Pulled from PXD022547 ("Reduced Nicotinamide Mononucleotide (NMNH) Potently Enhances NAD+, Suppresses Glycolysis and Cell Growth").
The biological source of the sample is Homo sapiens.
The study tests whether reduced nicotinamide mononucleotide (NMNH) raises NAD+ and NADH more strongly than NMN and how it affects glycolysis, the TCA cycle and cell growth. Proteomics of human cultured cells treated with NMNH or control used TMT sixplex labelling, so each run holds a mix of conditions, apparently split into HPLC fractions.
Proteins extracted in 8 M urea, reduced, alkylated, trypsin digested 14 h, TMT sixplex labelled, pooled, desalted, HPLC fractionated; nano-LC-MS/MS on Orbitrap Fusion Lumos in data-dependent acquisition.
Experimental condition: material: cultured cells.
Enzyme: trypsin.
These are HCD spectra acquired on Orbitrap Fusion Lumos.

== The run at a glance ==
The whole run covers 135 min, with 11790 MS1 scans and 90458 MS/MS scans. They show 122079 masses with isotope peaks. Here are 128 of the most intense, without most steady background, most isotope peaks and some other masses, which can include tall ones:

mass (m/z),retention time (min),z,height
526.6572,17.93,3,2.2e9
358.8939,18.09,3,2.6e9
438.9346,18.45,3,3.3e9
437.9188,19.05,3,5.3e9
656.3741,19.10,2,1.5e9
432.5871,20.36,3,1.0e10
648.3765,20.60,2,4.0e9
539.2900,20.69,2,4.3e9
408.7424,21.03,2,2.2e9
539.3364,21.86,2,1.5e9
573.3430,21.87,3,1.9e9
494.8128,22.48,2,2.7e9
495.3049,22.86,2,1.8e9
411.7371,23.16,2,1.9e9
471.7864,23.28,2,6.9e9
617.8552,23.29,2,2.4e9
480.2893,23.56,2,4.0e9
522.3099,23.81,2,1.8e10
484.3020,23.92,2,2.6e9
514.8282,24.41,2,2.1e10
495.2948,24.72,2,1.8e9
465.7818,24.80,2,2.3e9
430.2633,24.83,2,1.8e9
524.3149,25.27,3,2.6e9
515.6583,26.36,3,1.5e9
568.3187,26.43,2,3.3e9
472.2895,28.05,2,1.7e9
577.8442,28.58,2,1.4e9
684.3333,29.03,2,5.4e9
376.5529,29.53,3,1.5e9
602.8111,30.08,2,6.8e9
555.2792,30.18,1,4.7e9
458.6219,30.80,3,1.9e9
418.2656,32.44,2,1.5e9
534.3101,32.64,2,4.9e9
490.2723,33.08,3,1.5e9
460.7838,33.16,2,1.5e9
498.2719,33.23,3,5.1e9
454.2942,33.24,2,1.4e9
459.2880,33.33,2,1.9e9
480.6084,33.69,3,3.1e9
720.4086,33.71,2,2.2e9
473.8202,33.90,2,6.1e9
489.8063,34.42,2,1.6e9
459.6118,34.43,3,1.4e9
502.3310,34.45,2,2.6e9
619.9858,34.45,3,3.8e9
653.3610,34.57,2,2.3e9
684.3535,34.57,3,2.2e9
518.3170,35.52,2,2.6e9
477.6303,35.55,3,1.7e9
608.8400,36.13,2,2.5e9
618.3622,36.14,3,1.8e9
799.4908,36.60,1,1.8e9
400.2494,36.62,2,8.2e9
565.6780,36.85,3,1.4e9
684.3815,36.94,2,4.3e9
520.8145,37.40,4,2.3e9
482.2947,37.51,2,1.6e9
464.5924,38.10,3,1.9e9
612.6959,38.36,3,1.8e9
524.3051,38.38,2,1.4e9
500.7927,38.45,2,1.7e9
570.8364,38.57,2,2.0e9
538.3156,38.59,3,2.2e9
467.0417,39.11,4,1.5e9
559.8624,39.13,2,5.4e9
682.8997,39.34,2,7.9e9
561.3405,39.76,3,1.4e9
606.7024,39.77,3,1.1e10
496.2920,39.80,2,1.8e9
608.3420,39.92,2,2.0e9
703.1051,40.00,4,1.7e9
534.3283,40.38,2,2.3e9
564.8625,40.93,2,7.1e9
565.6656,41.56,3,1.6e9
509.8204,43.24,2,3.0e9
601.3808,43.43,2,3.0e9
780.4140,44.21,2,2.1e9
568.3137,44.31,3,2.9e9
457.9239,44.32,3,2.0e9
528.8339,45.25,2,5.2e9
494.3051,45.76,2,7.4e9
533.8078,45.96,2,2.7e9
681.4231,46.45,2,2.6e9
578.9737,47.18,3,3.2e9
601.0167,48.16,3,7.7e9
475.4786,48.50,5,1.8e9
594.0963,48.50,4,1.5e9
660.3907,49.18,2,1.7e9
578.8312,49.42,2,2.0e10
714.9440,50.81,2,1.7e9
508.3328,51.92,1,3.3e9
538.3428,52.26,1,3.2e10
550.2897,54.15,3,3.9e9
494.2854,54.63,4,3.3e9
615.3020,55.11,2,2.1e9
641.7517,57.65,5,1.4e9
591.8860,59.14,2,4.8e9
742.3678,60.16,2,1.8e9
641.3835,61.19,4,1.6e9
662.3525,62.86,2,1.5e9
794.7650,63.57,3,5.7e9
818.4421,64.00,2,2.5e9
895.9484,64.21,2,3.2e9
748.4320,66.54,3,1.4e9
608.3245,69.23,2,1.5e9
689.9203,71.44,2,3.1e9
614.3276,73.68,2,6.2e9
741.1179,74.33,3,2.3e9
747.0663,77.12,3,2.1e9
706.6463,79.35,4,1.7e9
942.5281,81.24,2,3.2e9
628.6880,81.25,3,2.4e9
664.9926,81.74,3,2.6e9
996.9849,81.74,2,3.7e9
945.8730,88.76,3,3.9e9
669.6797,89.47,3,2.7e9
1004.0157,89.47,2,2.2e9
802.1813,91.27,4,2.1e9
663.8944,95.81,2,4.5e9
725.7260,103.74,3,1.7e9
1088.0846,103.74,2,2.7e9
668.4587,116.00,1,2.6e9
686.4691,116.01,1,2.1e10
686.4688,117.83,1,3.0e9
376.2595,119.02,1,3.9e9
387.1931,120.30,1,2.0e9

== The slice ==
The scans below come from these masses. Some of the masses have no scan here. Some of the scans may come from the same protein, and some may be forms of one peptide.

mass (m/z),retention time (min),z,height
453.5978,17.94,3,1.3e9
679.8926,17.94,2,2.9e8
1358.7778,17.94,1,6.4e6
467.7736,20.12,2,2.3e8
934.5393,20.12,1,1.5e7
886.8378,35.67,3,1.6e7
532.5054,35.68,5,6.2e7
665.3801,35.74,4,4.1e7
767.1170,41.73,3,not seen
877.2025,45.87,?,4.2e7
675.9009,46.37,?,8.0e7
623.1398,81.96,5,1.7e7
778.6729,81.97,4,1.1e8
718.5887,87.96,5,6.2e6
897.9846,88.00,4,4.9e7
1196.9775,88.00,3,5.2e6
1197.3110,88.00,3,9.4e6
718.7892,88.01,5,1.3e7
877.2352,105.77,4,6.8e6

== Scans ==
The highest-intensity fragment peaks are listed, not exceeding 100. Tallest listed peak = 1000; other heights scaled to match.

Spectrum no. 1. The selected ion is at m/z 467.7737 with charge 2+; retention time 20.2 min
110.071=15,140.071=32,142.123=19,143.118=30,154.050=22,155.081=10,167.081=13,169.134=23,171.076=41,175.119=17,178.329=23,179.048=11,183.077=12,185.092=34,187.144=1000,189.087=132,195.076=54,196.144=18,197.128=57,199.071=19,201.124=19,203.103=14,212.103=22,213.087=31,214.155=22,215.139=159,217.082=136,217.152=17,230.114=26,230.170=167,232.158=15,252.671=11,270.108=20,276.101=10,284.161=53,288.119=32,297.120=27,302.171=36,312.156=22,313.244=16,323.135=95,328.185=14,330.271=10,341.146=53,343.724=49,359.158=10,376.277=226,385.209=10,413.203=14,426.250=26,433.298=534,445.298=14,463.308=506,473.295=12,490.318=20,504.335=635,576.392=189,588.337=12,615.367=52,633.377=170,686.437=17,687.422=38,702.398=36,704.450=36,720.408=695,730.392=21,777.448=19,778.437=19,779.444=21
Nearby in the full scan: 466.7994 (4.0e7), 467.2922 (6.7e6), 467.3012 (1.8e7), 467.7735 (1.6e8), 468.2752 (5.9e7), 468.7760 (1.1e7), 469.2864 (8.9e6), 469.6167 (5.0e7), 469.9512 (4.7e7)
Annotated peaks: 187.144 (a2); 720.408 (y5); 504.335 (y3); 433.298 (y2); 376.277 (y1); 633.377 (y4); 230.170 (whole tag); 215.139 (b2); 217.082 (int SE); 189.087 (int SE-28); 197.128 (b2-18); 284.161 (b3-18); 615.367 (y4-18); 302.171 (b3); 702.398 (y5-18); 288.119 (int SEA); 270.108 (int SEA-18); 199.071 (int SE-18); 201.124 (int LS); 413.203 (b4-18)
Interpretation: TLSEAGK(tmt) [firm]

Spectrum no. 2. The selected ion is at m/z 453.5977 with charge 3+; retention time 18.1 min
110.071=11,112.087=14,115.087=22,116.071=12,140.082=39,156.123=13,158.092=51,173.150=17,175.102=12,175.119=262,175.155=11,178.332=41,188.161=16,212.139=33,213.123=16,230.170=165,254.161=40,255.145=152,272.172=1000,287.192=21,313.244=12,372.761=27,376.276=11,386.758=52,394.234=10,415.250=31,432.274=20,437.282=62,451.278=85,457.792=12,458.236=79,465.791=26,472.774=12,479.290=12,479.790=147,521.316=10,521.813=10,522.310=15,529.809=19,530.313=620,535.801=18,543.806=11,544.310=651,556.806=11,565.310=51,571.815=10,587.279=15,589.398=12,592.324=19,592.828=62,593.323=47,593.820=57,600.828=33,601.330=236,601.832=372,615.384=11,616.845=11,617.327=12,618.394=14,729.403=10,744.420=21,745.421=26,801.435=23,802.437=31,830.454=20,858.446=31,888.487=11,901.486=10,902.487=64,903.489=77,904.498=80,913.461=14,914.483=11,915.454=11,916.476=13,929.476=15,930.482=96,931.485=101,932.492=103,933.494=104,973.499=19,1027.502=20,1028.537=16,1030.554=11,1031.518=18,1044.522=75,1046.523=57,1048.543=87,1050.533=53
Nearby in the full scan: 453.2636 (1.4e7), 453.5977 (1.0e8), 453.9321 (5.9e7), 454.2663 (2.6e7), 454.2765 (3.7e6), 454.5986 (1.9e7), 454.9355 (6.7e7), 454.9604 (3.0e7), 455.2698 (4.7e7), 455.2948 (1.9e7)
Annotated peaks: 272.172 (y2); 544.310 (b6^2); 175.119 (y1); 230.170 (whole tag); 255.145 (y2-17); 479.790 (b5^2); 451.278 (b4^2); 458.236 (y4); 386.758 (b3^2); 158.092 (y1-17); 254.161 (y2-18); 415.250 (b2); 287.192 (b1); 535.801 (b6-17^2); 587.279 (y5); 112.087 (Imm-R-17); 472.774 (y6^2)
Interpretation: (tmt)-GQK(tmt)EGEPR [firm]

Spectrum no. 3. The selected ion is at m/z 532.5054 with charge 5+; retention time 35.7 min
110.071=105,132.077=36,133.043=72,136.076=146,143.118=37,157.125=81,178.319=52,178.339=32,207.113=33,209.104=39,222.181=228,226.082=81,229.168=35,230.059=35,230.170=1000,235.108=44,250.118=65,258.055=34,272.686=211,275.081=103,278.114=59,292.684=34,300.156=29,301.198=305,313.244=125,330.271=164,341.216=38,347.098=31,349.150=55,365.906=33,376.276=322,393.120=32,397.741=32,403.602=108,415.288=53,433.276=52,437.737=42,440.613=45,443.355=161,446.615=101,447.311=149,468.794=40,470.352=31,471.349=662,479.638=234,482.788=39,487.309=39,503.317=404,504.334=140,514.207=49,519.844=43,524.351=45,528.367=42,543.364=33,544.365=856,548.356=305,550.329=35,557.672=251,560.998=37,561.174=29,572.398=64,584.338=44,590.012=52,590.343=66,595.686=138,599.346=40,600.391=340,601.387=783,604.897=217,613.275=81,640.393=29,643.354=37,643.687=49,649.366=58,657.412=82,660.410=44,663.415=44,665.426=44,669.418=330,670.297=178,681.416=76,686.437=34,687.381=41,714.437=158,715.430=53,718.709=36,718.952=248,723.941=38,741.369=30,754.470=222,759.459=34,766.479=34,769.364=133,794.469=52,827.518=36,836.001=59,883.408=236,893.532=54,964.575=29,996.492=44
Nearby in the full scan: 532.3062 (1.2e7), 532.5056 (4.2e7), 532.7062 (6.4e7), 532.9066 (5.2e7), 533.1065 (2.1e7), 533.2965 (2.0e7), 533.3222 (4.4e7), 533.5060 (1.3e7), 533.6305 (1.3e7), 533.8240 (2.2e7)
Annotated peaks: 230.170 (whole tag); 544.365 (y3); 471.349 (b2); 503.317 (y10^3); 600.391 (b3); 669.418 (y8^2); 376.276 (y1); 548.356 (y6^2); 557.672 (y11^3); 718.952 (y9^2); 479.638 (y9^3); 754.470 (y10^2); 604.897 (y7^2); 272.686 (y3^2); 330.271 (a1); 443.355 (a2); 714.437 (b4); 447.311 (y2); 136.076 (Imm-Y); 595.686 (y12^3); 403.602 (y7^3); 110.071 (Imm-H); 275.081 (int NC(cam)); 446.615 (y8^3); 657.412 (int ELGK(tmt)); 133.043 (Imm-C(cam)); 250.118 (int NY-28); 572.398 (a3); 836.001 (y11^2); 278.114 (int NY); 349.150 (int NYA); 415.288 (int GK(tmt)); 665.426 (int LGK(tmt)H); 663.415 (y4-18); 660.410 (y8-18^2); 235.108 (int YA); 519.844 (y5^2); 528.367 (int LGK(tmt)); 437.737 (b5^2); 341.216 (y4^2); 686.437 (a4); 207.113 (int YA-28); 365.906 (y6^3); 300.156 (int AVE)
Interpretation: K(tmt)LENC(cam)NYAVELGK(tmt)HPAK(tmt) [firm]

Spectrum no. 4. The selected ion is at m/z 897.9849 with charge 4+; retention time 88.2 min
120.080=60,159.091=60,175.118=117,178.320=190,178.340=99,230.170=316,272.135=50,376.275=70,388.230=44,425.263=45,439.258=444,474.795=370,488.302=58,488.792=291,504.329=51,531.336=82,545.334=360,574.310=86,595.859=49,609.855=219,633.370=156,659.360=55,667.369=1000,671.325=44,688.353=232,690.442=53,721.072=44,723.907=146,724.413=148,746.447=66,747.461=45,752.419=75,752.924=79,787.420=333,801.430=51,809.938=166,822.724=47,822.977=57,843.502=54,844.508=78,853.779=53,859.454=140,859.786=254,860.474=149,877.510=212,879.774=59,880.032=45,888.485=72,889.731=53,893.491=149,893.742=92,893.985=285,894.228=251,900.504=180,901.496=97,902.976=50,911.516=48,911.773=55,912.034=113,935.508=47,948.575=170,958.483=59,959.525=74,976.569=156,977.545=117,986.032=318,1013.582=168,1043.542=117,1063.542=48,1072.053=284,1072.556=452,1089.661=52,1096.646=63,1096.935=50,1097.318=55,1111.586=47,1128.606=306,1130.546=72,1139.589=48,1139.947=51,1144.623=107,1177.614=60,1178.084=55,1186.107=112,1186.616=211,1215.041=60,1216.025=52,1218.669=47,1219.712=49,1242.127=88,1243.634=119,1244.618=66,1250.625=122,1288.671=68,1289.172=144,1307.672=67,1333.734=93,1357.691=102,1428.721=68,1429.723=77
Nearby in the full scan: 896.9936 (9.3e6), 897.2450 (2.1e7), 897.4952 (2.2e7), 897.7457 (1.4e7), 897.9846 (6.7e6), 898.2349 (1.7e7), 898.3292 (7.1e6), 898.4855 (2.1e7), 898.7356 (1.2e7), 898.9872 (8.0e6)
Annotated peaks: 667.369 (b9^2); 1072.556 (y17^2 M+1); 439.258 (b5^2); 545.334 (b7^2); 787.420 (y6); 986.032 (y15^2); 230.170 (whole tag); 1128.606 (y9); 488.792 (b6^2); 893.985 (y13^2 M+1); 1072.053 (y17^2); 859.786 (b19^3 M+1); 688.353 (y5); 609.855 (b8^2); 877.510 (b5); 1186.616 (y19^2 M+1); 900.504 (y7); 1013.582 (y8); 809.938 (b12^2); 976.569 (b6); 860.474 (b5-17); 893.491 (y13^2); 724.413 (b10^2 M+1); 723.907 (b10^2); 1289.172 (b19^2 M+1); 859.454 (b19^3); 1250.625 (y20^2); 1243.634 (y10); 175.118 (y1); 1043.542 (y16^2); 1186.107 (y19^2); 1357.691 (y11); 1333.734 (b9); 1242.127 (y20-17^2); 574.310 (y4); 752.924 (b11^2 M+1); 1429.723 (y12 M+1); 752.419 (b11^2); 1428.721 (y12); 1288.671 (b19^2); 746.447 (b4-17); 159.091 (Imm-W); 1089.661 (b7); 801.430 (b12-17^2); 272.135 (y2-17); 1063.542 (y17-17^2); 1111.586 (y9-17); 721.072 (b15^3); 671.325 (y5-17); 388.230 (y3)
Interpretation: (tmt)-RYTLNVLEDLGDGQK(tmt)ANDDIIVNWVNR [firm]

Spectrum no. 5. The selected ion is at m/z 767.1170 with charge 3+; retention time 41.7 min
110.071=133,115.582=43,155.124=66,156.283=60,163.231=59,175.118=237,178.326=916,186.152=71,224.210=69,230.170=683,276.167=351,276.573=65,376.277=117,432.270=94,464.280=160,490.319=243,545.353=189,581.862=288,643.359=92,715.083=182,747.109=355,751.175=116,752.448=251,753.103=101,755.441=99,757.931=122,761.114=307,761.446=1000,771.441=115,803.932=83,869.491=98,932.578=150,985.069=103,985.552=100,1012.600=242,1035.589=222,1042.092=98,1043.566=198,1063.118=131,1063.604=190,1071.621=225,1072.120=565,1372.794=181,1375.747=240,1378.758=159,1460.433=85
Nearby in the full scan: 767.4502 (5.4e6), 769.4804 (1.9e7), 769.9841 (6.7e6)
Annotated peaks: 761.446 (prec-17^3); 230.170 (whole tag); 276.167 (y2); 761.114 (prec-18^3); 1012.600 (b14^2); 175.118 (y1); 545.353 (b3); 1372.794 (y10); 464.280 (b6^2); 932.578 (y6); 1063.118 (b15^2); 771.441 (b5); 985.069 (y15^2); 869.491 (y13-17^2); 432.270 (b2)
Interpretation: (tmt)-TTLPERPLTEVK(tmt)AETR [firm]

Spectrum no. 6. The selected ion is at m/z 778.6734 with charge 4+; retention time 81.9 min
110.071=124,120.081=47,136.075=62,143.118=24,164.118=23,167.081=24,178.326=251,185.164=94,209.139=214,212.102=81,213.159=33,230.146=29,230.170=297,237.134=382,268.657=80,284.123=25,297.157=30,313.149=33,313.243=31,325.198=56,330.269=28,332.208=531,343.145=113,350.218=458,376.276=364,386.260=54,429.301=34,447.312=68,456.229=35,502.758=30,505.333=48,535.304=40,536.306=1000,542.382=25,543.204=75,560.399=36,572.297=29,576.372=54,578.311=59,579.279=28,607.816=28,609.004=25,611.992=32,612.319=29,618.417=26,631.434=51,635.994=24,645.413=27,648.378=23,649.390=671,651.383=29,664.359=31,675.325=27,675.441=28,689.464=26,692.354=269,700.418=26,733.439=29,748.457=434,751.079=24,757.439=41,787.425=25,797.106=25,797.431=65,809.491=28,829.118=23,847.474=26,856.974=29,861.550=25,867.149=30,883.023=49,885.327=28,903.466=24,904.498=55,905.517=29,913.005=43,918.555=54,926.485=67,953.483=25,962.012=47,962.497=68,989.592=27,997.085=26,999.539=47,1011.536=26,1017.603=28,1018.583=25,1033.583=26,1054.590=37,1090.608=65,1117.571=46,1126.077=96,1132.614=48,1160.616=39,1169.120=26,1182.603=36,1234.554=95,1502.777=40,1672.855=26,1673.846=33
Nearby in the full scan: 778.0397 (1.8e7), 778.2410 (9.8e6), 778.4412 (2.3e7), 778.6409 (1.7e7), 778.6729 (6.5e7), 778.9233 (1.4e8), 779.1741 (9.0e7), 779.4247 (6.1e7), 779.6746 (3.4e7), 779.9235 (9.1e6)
Annotated peaks: 536.306 (y2); 649.390 (y3); 332.208 (b3-18); 350.218 (b3); 748.457 (y4); 237.134 (b2); 376.276 (y1); 230.170 (whole tag); 692.354 (b6); 209.139 (a2); 110.071 (Imm-H); 343.145 (int PMN); 1126.077 (b19^2); 1234.554 (b11); 185.164 (int VI-28); 212.102 (int NP); 268.657 (y2^2); 543.204 (int PNTDD); 926.485 (b14^2); 1090.608 (y8); 578.311 (b5); 325.198 (y3^2); 918.555 (y6); 576.372 (int FK(tmt)A); 883.023 (y12^2); 505.333 (int FK(tmt)); 962.012 (b15^2); 120.081 (Imm-F); 1117.571 (b19-17^2); 1054.590 (y15^2); 1182.603 (b20^2); 456.229 (int IPMN); 429.301 (int K(tmt)A); 213.159 (int VI); 313.149 (int PNT); 664.359 (a6); 502.758 (b9^2); 733.439 (int DLFK(tmt)); 675.441 (int FK(tmt)AV); 809.491 (y11^2); 675.325 (b6-17); 618.417 (int LFK(tmt)); 1011.536 (b16^2); 997.085 (y14^2); 1033.583 (y7); 953.483 (b15-17^2); 861.550 (y5)
Interpretation: HVIPMNPNTDDLFK(tmt)AVGDGIVLC(cam)K(tmt) [firm]

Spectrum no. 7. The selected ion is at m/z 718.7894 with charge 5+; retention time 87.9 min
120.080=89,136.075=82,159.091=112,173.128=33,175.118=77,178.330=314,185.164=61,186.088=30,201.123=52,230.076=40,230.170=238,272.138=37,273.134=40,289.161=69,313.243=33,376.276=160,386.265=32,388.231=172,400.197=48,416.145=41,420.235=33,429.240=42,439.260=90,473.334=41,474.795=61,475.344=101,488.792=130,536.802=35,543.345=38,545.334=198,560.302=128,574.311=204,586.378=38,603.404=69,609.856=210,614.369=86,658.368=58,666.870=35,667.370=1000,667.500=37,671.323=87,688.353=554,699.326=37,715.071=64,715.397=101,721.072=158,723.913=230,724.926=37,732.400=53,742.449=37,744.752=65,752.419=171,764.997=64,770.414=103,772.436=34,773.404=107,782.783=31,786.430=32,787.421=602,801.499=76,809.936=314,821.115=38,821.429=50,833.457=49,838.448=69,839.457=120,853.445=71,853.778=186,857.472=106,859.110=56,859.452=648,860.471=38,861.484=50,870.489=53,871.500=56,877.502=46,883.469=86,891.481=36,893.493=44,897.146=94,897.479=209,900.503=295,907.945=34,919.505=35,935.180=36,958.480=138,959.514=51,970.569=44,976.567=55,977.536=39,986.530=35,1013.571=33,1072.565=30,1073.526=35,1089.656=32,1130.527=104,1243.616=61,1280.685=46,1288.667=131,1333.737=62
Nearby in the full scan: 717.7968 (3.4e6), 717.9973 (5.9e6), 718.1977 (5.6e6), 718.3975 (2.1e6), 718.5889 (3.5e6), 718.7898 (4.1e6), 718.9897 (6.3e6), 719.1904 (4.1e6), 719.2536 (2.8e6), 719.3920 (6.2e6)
Annotated peaks: 667.370 (b9^2); 859.452 (b19^3); 787.421 (y6); 688.353 (y5); 809.936 (b12^2); 900.503 (y7); 230.170 (whole tag); 723.913 (b10^2); 609.856 (b8^2); 897.479 (b20^3 M+1); 574.311 (y4); 545.334 (b7^2); 388.231 (y3); 752.419 (b11^2); 721.072 (b15^3); 1288.667 (b19^2); 488.792 (b6^2); 159.091 (Imm-W); 715.397 (b10-17^2); 897.146 (b20^3); 439.260 (b5^2); 671.323 (y5-17); 883.469 (y7-17); 136.075 (Imm-Y); 175.118 (y1); 289.161 (y2); 838.448 (b13^2); 744.752 (b16^3); 1333.737 (b9); 658.368 (b9-18^2); 976.567 (b6); 400.197 (int VNW); 877.502 (b5); 893.493 (y13^2); 416.145 (int ANDD); 230.076 (int ND); 821.115 (b18^3); 860.471 (b5-17); 543.345 (int GQK(tmt)); 272.138 (y2-17); 1089.656 (b7); 186.088 (int GQ)
Interpretation: (tmt)-RYTLNVLEDLGDGQK(tmt)ANDDIIVNWVNR picked at isotope +1 [firm]

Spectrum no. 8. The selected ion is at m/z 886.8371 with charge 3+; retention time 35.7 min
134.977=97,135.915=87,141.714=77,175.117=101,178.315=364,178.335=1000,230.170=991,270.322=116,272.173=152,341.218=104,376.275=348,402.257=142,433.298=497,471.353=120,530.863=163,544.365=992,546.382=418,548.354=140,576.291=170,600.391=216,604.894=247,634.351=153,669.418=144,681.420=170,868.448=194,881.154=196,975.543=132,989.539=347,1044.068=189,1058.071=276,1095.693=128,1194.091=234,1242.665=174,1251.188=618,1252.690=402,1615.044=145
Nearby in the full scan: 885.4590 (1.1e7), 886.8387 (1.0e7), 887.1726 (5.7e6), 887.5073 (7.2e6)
The same neutral mass as scan 3, in a different charge state and at about the same time. Shared peaks include scan 3's b2, b3, y1, y3, y4^2, y6^2, y7^2 and y8^2.
Annotated peaks: 544.365 (y3); 230.170 (whole tag); 376.275 (y1); 989.539 (b13^2); 1058.071 (b14^2); 604.894 (y7^2); 600.391 (b3); 881.154 (prec-17^3); 576.291 (b7^2); 681.420 (y4); 669.418 (y8^2); 548.354 (y6^2); 1095.693 (y6); 471.353 (b2); 341.218 (y4^2)
Interpretation: K(tmt)LENC(cam)NYAVELGK(tmt)HPAK(tmt) [good]; else (tmt)-KLENC(cam)NYAVELGK(tmt)HPAK(tmt) [speculative]

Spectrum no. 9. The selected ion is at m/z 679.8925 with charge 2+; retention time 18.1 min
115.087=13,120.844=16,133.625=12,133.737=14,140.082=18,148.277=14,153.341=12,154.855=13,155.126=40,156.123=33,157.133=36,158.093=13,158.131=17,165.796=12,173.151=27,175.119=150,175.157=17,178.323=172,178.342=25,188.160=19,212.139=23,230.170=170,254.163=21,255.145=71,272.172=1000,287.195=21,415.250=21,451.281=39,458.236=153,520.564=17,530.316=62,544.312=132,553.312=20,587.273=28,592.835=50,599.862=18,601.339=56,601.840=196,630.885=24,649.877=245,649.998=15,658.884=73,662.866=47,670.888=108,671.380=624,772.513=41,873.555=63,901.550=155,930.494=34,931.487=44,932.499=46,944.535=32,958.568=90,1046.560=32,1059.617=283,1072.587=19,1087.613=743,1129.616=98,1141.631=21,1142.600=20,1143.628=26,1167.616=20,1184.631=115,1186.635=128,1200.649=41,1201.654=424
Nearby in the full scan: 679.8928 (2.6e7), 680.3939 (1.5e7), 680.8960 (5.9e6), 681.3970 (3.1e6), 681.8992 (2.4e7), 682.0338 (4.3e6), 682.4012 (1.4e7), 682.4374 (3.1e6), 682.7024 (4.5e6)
The same neutral mass as scan 2, in a different charge state and at about the same time. Shared peaks include that scan's b1, b2, b4^2, b6^2, y1, y2, y4 and y5.
Annotated peaks: 272.172 (y2); 1087.613 (b6); 671.380 (prec-17^2); 1059.617 (a6); 230.170 (whole tag); 901.550 (b4); 458.236 (y4); 175.119 (y1); 544.312 (b6^2); 670.888 (prec-18^2); 958.568 (b5); 255.145 (y2-17); 873.555 (a4); 592.835 (b7^2); 772.513 (b3); 451.281 (b4^2); 944.535 (y6); 587.273 (y5); 287.195 (b1); 415.250 (b2); 254.163 (y2-18); 1072.587 (y7); 158.093 (y1-17)
Interpretation: (tmt)-GQK(tmt)EGEPR [firm]

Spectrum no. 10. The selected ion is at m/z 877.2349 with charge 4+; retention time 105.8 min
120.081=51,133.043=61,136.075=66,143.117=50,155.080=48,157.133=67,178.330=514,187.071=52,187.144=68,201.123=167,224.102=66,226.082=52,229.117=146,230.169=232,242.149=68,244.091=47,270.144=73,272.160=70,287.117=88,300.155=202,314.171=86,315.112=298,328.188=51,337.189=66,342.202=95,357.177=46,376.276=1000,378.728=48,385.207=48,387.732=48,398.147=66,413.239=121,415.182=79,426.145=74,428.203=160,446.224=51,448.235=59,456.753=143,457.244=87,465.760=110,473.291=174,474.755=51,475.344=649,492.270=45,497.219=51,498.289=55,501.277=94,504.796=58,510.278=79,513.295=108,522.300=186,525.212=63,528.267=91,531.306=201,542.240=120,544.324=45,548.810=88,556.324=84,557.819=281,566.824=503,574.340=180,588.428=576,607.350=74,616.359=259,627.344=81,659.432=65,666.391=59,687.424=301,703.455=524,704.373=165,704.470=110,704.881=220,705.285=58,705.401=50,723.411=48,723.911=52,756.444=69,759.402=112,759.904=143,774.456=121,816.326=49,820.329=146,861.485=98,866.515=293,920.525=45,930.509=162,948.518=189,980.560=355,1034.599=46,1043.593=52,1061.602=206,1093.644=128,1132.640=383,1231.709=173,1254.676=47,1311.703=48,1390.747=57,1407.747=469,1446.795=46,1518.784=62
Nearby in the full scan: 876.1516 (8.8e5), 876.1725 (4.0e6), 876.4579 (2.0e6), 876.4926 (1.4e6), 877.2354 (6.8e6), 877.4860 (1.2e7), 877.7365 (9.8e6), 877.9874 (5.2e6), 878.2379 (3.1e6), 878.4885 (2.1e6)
Annotated peaks: 376.276 (y1); 475.344 (y2); 588.428 (y3); 703.455 (y4); 566.824 (b9^2); 1407.747 (y10); 1132.640 (b9); 980.560 (y6); 687.424 (b4); 315.112 (int PGC(cam)); 866.515 (y5); 557.819 (b9-18^2); 616.359 (b10^2); 230.169 (whole tag); 704.881 (y10^2 M+1); 1061.602 (b8); 300.155 (int IDA); 531.306 (b8^2); 948.518 (b7); 522.300 (b8-18^2); 574.340 (b3); 473.291 (b2); 1231.709 (b10); 201.123 (int IS); 704.373 (y10^2); 930.509 (b7-18); 229.117 (int DL); 759.904 (y11-18^2 M+1); 1093.644 (y7); 774.456 (b5); 413.239 (int LIDA); 542.240 (int PGC(cam)IN); 759.402 (y11-18^2); 465.760 (b7-18^2); 861.485 (b6); 342.202 (int DLI); 314.171 (int VVD); 556.324 (b3-18); 627.344 (y8^2); 607.350 (b10-18^2); 272.160 (int SLA); 756.444 (b5-18); 242.149 (int IQ); 136.075 (Imm-Y); 659.432 (a4); 1518.784 (y11-17); 133.043 (Imm-C(cam)); 723.911 (b12^2 M+1); 1043.593 (b8-18); 187.071 (int DA); 328.188 (int VDL); 378.728 (b5-18^2); 387.732 (b5^2); 1311.703 (b23-18^2); 723.411 (b12^2); 155.080 (int PG); 385.207 (int AVVD); 1254.676 (b22-18^2); 920.525 (b16-18^2)
Interpretation: DK(tmt)TISSSLAVVDLIDAIQPGC(cam)INYDLVK(tmt) [fair]; else K(tmt)DTISSSLAVVDLIDAIQPGC(cam)INYDLVK(tmt) [speculative]

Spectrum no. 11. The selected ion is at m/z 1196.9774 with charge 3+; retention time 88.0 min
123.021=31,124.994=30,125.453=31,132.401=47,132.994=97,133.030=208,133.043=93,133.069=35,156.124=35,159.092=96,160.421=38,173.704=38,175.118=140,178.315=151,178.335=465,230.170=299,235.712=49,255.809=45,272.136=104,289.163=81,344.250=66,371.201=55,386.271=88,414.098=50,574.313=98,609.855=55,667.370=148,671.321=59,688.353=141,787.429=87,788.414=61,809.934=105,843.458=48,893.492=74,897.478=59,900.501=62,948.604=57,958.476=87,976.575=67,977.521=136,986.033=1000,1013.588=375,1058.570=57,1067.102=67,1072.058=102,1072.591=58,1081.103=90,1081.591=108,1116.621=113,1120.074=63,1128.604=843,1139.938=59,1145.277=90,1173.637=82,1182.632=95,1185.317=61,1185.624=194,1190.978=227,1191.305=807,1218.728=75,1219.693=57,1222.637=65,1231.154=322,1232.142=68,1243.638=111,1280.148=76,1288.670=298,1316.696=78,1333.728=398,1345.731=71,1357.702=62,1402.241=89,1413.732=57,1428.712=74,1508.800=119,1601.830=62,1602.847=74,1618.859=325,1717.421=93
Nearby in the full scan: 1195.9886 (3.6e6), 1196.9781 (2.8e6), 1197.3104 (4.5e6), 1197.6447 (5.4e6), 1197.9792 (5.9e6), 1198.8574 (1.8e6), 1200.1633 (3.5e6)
The same neutral mass as scan 4, in a different charge state and at about the same time. The peaks in common include that scan's y7, y8, y9, y10, y12, y13^2, y15^2 and y17^2.
Annotated peaks: 986.033 (y15^2); 1128.604 (y9); 1191.305 (prec-17^3); 1333.728 (b9); 1013.588 (y8); 1618.859 (b12); 1231.154 (b18^2); 230.170 (whole tag); 1288.670 (b19^2); 1190.978 (prec-18^3); 667.370 (b9^2); 688.353 (y5); 175.118 (y1); 977.521 (y15-17^2); 1116.621 (b16^2); 1243.638 (y10); 809.934 (b12^2); 272.136 (y2-17); 1072.058 (y17^2); 574.313 (y4); 159.092 (Imm-W); 1081.103 (b15^2); 386.271 (b1); 787.429 (y6); 1173.637 (b17^2); 289.163 (y2); 1316.696 (b9-17); 1280.148 (b19-17^2); 893.492 (y13^2); 1428.712 (y12); 1602.847 (b12-17 M+1); 976.575 (b6); 1222.637 (b18-17^2); 1120.074 (y18-17^2); 1601.830 (b12-17); 900.501 (y7); 671.321 (y5-17); 1072.591 (b15-17^2); 1413.732 (y23^2); 609.855 (b8^2); 371.201 (y3-17)
Interpretation: (tmt)-RYTLNVLEDLGDGQK(tmt)ANDDIIVNWVNR [firm]

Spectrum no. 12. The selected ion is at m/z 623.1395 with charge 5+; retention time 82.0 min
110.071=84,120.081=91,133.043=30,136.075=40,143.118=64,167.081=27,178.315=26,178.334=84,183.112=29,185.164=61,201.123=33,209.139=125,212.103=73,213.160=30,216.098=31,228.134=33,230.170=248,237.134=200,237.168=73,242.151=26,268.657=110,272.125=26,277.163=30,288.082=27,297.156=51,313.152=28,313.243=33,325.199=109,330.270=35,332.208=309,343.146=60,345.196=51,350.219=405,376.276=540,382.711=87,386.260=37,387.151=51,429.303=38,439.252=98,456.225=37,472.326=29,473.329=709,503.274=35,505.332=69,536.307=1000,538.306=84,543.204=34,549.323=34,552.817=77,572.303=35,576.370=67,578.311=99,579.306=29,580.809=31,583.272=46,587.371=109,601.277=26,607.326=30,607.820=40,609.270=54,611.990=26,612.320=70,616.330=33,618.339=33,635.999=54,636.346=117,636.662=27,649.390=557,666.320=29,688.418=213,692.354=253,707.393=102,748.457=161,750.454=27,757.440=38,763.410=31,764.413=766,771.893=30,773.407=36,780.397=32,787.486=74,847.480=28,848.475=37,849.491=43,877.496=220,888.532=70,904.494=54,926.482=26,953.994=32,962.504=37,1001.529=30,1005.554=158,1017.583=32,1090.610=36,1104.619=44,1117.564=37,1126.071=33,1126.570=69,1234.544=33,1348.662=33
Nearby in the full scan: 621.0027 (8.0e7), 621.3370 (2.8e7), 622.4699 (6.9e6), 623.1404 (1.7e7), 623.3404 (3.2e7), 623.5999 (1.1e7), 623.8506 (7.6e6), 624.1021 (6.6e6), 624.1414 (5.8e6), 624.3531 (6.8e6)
Same neutral mass as scan 6, at another charge and at about the same time. The peaks in common include that scan's b19^2, y1, y2, y2^2, y3, y3^2, y4 and y8.
Annotated peaks: 536.307 (y2); 649.390 (y3); 376.276 (y1); 350.219 (b3); 332.208 (b3-18); 692.354 (b6); 230.170 (whole tag); 237.134 (b2); 748.457 (y4); 209.139 (a2); 268.657 (y2^2); 325.199 (y3^2); 578.311 (b5); 120.081 (Imm-F); 110.071 (Imm-H); 212.103 (int NP); 505.332 (int FK(tmt)); 1126.570 (b19^2 M+1); 576.370 (int FK(tmt)A); 185.164 (int VI-28); 609.270 (b11-17^2); 429.303 (int K(tmt)A); 1117.564 (b19-17^2); 456.225 (int IPMN); 1090.610 (y8); 543.204 (int PNTDD); 228.134 (int AVG); 1126.071 (b19^2); 1234.544 (b11); 216.098 (int NT); 133.043 (Imm-C(cam)); 213.160 (int VI); 313.152 (int PNT); 926.482 (b14^2); 272.125 (int VGD)
Interpretation: HVIPMNPNTDDLFK(tmt)AVGDGIVLC(cam)K(tmt) [firm]

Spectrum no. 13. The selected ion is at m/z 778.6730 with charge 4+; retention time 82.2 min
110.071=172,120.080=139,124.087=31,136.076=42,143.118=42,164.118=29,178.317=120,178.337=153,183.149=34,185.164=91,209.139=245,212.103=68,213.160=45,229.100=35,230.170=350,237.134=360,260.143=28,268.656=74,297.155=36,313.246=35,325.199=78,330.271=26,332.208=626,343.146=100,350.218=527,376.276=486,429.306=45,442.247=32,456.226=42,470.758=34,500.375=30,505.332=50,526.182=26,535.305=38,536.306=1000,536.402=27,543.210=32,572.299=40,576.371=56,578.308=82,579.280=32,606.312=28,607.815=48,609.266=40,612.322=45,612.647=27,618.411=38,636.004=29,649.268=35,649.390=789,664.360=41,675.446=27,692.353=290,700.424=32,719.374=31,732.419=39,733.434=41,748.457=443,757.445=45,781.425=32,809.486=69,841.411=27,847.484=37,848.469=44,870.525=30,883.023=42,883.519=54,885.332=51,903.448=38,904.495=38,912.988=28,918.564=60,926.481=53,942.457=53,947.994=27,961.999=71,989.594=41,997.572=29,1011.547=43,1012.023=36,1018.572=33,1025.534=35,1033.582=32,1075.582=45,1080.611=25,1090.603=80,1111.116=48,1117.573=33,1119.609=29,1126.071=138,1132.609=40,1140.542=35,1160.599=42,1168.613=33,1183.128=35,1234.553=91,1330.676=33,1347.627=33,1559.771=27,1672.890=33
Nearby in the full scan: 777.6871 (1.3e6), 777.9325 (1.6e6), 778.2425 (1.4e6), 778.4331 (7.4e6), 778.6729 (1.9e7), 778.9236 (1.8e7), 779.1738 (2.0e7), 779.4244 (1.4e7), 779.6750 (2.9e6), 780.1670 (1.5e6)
Same precursor as scan 6 and at about the same time. Recurring here: scan 6's y3, y3^2, y4, y6, y7, y8, y11^2 and y12^2.
Annotated peaks: 536.306 (y2); 649.390 (y3); 332.208 (b3-18); 350.218 (b3); 376.276 (y1); 748.457 (y4); 237.134 (b2); 230.170 (whole tag); 692.353 (b6); 209.139 (a2); 110.071 (Imm-H); 120.080 (Imm-F); 1126.071 (b19^2); 185.164 (int VI-28); 1234.553 (b11); 578.308 (b5); 1090.603 (y8); 325.199 (y3^2); 268.656 (y2^2); 961.999 (b15^2); 809.486 (y11^2); 212.103 (int NP); 918.564 (y6); 576.371 (int FK(tmt)A); 883.519 (y12^2 M+1); 926.481 (b14^2); 505.332 (int FK(tmt)); 213.160 (int VI); 883.023 (y12^2); 456.226 (int IPMN); 664.360 (a6); 609.266 (b11-17^2); 903.448 (b8); 229.100 (int PM); 1347.627 (b12); 1033.582 (y7); 260.143 (y2-17^2)
Interpretation: HVIPMNPNTDDLFK(tmt)AVGDGIVLC(cam)K(tmt) [firm]

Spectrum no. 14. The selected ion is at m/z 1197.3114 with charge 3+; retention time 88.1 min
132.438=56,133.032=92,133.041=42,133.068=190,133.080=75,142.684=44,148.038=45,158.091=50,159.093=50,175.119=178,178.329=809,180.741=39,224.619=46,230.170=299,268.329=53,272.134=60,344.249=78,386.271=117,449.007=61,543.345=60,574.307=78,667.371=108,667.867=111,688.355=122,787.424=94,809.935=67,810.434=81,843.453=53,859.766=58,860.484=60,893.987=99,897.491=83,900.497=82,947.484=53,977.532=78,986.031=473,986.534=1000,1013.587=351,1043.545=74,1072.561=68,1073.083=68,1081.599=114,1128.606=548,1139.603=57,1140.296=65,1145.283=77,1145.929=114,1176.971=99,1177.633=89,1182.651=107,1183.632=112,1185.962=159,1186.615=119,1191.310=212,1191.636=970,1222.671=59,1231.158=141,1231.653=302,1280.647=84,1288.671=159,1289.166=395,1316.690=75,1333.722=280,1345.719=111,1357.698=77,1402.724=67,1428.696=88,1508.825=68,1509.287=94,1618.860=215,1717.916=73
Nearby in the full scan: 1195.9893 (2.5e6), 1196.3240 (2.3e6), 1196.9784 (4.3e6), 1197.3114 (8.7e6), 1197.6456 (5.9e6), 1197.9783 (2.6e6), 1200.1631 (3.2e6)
Annotated peaks: 986.534 (y15^2 M+1); 1191.636 (prec-17^3 M+1); 1128.606 (y9); 986.031 (y15^2); 1289.166 (b19^2 M+1); 1013.587 (y8); 1231.653 (b18^2 M+1); 230.170 (whole tag); 1333.722 (b9); 1618.860 (b12); 1191.310 (prec-17^3); 175.119 (y1); 1288.671 (b19^2); 1231.158 (b18^2); 688.355 (y5); 386.271 (b1); 667.867 (b9^2 M+1); 667.371 (b9^2); 787.424 (y6); 900.497 (y7); 810.434 (b12^2 M+1); 977.532 (y15-17^2); 574.307 (y4); 1357.698 (y11); 1316.690 (b9-17); 1043.545 (y16^2); 809.935 (b12^2); 860.484 (b5-17); 272.134 (y2-17); 543.345 (int GQK(tmt)); 159.093 (Imm-W); 158.091 (y1-17)
Interpretation: (tmt)-RYTLNVLEDLGDGQK(tmt)ANDDIIVNWVNR picked at isotope +1 [firm]

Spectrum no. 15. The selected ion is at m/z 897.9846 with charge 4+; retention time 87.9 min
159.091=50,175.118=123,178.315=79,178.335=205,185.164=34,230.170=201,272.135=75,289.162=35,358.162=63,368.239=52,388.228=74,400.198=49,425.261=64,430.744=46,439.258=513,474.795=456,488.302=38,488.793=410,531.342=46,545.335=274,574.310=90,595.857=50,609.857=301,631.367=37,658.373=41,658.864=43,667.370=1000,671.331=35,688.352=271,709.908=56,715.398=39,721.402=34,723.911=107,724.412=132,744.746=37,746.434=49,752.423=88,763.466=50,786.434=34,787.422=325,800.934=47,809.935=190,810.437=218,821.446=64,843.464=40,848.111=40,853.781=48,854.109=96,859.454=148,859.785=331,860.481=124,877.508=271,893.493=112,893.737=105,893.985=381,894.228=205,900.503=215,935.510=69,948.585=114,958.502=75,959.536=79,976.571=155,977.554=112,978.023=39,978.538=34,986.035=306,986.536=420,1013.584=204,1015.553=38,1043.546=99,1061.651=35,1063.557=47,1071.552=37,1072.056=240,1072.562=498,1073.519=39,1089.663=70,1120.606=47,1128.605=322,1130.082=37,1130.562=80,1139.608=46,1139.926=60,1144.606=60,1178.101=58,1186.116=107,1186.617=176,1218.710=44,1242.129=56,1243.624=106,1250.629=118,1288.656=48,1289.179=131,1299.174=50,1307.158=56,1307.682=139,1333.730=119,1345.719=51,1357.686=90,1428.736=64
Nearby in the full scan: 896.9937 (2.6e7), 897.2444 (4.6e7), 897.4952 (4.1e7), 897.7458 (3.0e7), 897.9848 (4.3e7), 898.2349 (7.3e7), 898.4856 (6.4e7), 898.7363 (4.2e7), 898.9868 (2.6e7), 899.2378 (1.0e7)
The same neutral mass as scan 11, at another charge and at about the same time. The peaks in common include that scan's y6, y7, y8, y9, y12, y13^2, y15^2 and y17^2.
Annotated peaks: 667.370 (b9^2); 439.258 (b5^2); 1072.562 (y17^2 M+1); 986.536 (y15^2 M+1); 488.793 (b6^2); 893.985 (prec-17^4 M+1); 859.785 (b19^3 M+1); 787.422 (y6); 1128.605 (y9); 986.035 (y15^2); 609.857 (b8^2); 545.335 (b7^2); 688.352 (y5); 877.508 (b5); 1072.056 (y17^2); 810.437 (b12^2 M+1); 900.503 (y7); 1013.584 (y8); 230.170 (whole tag); 809.935 (b12^2); 1186.617 (y19^2 M+1); 976.571 (b6); 859.454 (b19^3); 724.412 (b10^2 M+1); 860.481 (b5-17); 175.118 (y1); 1333.730 (b9); 1250.629 (y20^2); 948.585 (a6); 893.493 (y13^2); 1186.116 (y19^2); 723.911 (b10^2); 893.737 (prec-17^4); 1043.546 (y16^2); 574.310 (y4); 1357.686 (y11); 752.423 (b11^2); 272.135 (y2-17); 388.228 (y3); 1089.663 (b7); 1428.736 (y12); 358.162 (int LED); 1242.129 (y20-17^2); 159.091 (Imm-W); 763.466 (b4); 746.434 (b4-17); 400.198 (int VNW); 1288.656 (b19^2); 800.934 (b12-18^2); 430.744 (b5-17^2); 1218.710 (b8); 658.864 (b9-17^2); 658.373 (int DGQK(tmt)); 715.398 (b10-17^2); 744.746 (b16^3); 289.162 (y2); 671.331 (y5-17)
Interpretation: (tmt)-RYTLNVLEDLGDGQK(tmt)ANDDIIVNWVNR [firm]

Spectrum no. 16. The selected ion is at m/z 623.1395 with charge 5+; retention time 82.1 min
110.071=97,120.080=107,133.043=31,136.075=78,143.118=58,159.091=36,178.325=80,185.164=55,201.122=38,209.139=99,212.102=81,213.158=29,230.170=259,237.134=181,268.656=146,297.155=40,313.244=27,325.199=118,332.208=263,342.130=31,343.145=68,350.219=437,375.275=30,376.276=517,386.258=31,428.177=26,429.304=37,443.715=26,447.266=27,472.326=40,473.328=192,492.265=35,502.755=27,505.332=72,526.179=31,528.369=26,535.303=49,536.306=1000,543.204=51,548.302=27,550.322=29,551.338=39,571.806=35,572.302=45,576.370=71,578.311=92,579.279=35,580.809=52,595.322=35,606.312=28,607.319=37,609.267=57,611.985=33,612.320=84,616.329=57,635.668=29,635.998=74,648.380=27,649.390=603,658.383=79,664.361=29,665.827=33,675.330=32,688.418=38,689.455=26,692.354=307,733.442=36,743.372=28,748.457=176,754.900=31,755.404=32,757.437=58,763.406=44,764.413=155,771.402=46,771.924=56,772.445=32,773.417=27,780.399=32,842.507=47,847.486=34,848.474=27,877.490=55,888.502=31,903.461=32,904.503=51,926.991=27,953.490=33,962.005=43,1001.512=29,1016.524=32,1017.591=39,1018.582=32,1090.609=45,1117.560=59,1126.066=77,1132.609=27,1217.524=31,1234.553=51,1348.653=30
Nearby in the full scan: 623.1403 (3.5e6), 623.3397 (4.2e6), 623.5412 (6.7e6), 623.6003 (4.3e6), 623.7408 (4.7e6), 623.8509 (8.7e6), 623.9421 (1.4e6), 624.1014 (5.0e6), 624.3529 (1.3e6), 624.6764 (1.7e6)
Same precursor as scan 12 and at about the same time. Recurring here: that scan's b19^2, y1, y2, y2^2, y3, y3^2, y4 and y8.
Annotated peaks: 536.306 (y2); 649.390 (y3); 376.276 (y1); 350.219 (b3); 692.354 (b6); 332.208 (b3-18); 230.170 (whole tag); 237.134 (b2); 748.457 (y4); 268.656 (y2^2); 325.199 (y3^2); 120.080 (Imm-F); 209.139 (a2); 110.071 (Imm-H); 578.311 (b5); 212.102 (int NP); 1126.066 (b19^2); 505.332 (int FK(tmt)); 576.370 (int FK(tmt)A); 343.145 (int PMN); 1117.560 (b19-17^2); 609.267 (b11-17^2); 185.164 (int VI-28); 543.204 (int PNTDD); 1234.553 (b11); 771.402 (b7-18); 1090.609 (y8); 962.005 (b15^2); 429.304 (int K(tmt)A); 733.442 (int DLFK(tmt)); 953.490 (b15-17^2); 675.330 (b6-17); 1217.524 (b11-17); 133.043 (Imm-C(cam)); 213.158 (int VI); 664.361 (a6); 502.755 (b9^2); 447.266 (b4); 443.715 (b8-17^2); 428.177 (int PNTD); 689.455 (int LFK(tmt)A); 528.369 (int K(tmt)AV)
Interpretation: HVIPMNPNTDDLFK(tmt)AVGDGIVLC(cam)K(tmt) [firm]

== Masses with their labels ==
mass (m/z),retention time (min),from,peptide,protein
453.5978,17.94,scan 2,(tmt)-GQK(tmt)EGEPR,PLS3
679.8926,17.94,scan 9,(tmt)-GQK(tmt)EGEPR,PLS3
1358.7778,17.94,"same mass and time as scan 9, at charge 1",(tmt)-GQK(tmt)EGEPR,PLS3
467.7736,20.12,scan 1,TLSEAGK(tmt),PLS3
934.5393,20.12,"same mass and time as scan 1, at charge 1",TLSEAGK(tmt),PLS3
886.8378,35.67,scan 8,K(tmt)LENC(cam)NYAVELGK(tmt)HPAK(tmt) (site uncertain),PLS3
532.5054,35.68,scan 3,K(tmt)LENC(cam)NYAVELGK(tmt)HPAK(tmt),PLS3
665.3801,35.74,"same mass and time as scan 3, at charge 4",K(tmt)LENC(cam)NYAVELGK(tmt)HPAK(tmt),PLS3
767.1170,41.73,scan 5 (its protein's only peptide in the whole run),(tmt)-TTLPERPLTEVK(tmt)AETR,PPP1R10 (rests on one peptide)
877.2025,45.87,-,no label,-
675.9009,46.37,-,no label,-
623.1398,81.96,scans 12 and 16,HVIPMNPNTDDLFK(tmt)AVGDGIVLC(cam)K(tmt),PLS3
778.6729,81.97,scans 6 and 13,HVIPMNPNTDDLFK(tmt)AVGDGIVLC(cam)K(tmt),PLS3
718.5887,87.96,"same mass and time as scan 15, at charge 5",(tmt)-RYTLNVLEDLGDGQK(tmt)ANDDIIVNWVNR,PLS3
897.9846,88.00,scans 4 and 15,(tmt)-RYTLNVLEDLGDGQK(tmt)ANDDIIVNWVNR,PLS3
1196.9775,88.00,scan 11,(tmt)-RYTLNVLEDLGDGQK(tmt)ANDDIIVNWVNR,PLS3
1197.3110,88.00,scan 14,(tmt)-RYTLNVLEDLGDGQK(tmt)ANDDIIVNWVNR picked at isotope +1,PLS3
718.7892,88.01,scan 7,(tmt)-RYTLNVLEDLGDGQK(tmt)ANDDIIVNWVNR picked at isotope +1,PLS3
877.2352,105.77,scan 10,DK(tmt)TISSSLAVVDLIDAIQPGC(cam)INYDLVK(tmt) (uncertain),"PLS3, if the peptide is right"

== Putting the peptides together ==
- Scans 1, 2, 3, 4, 6, 7, 8, 9, 11, 12, 13, 14, 15 and 16: 5 peptides of Plastin-3 (PLS3, P13797). These scans cover residues 145-168, 313-320, 459-475 and 504-537 of its 630 residues. Scan 10 may belong here too.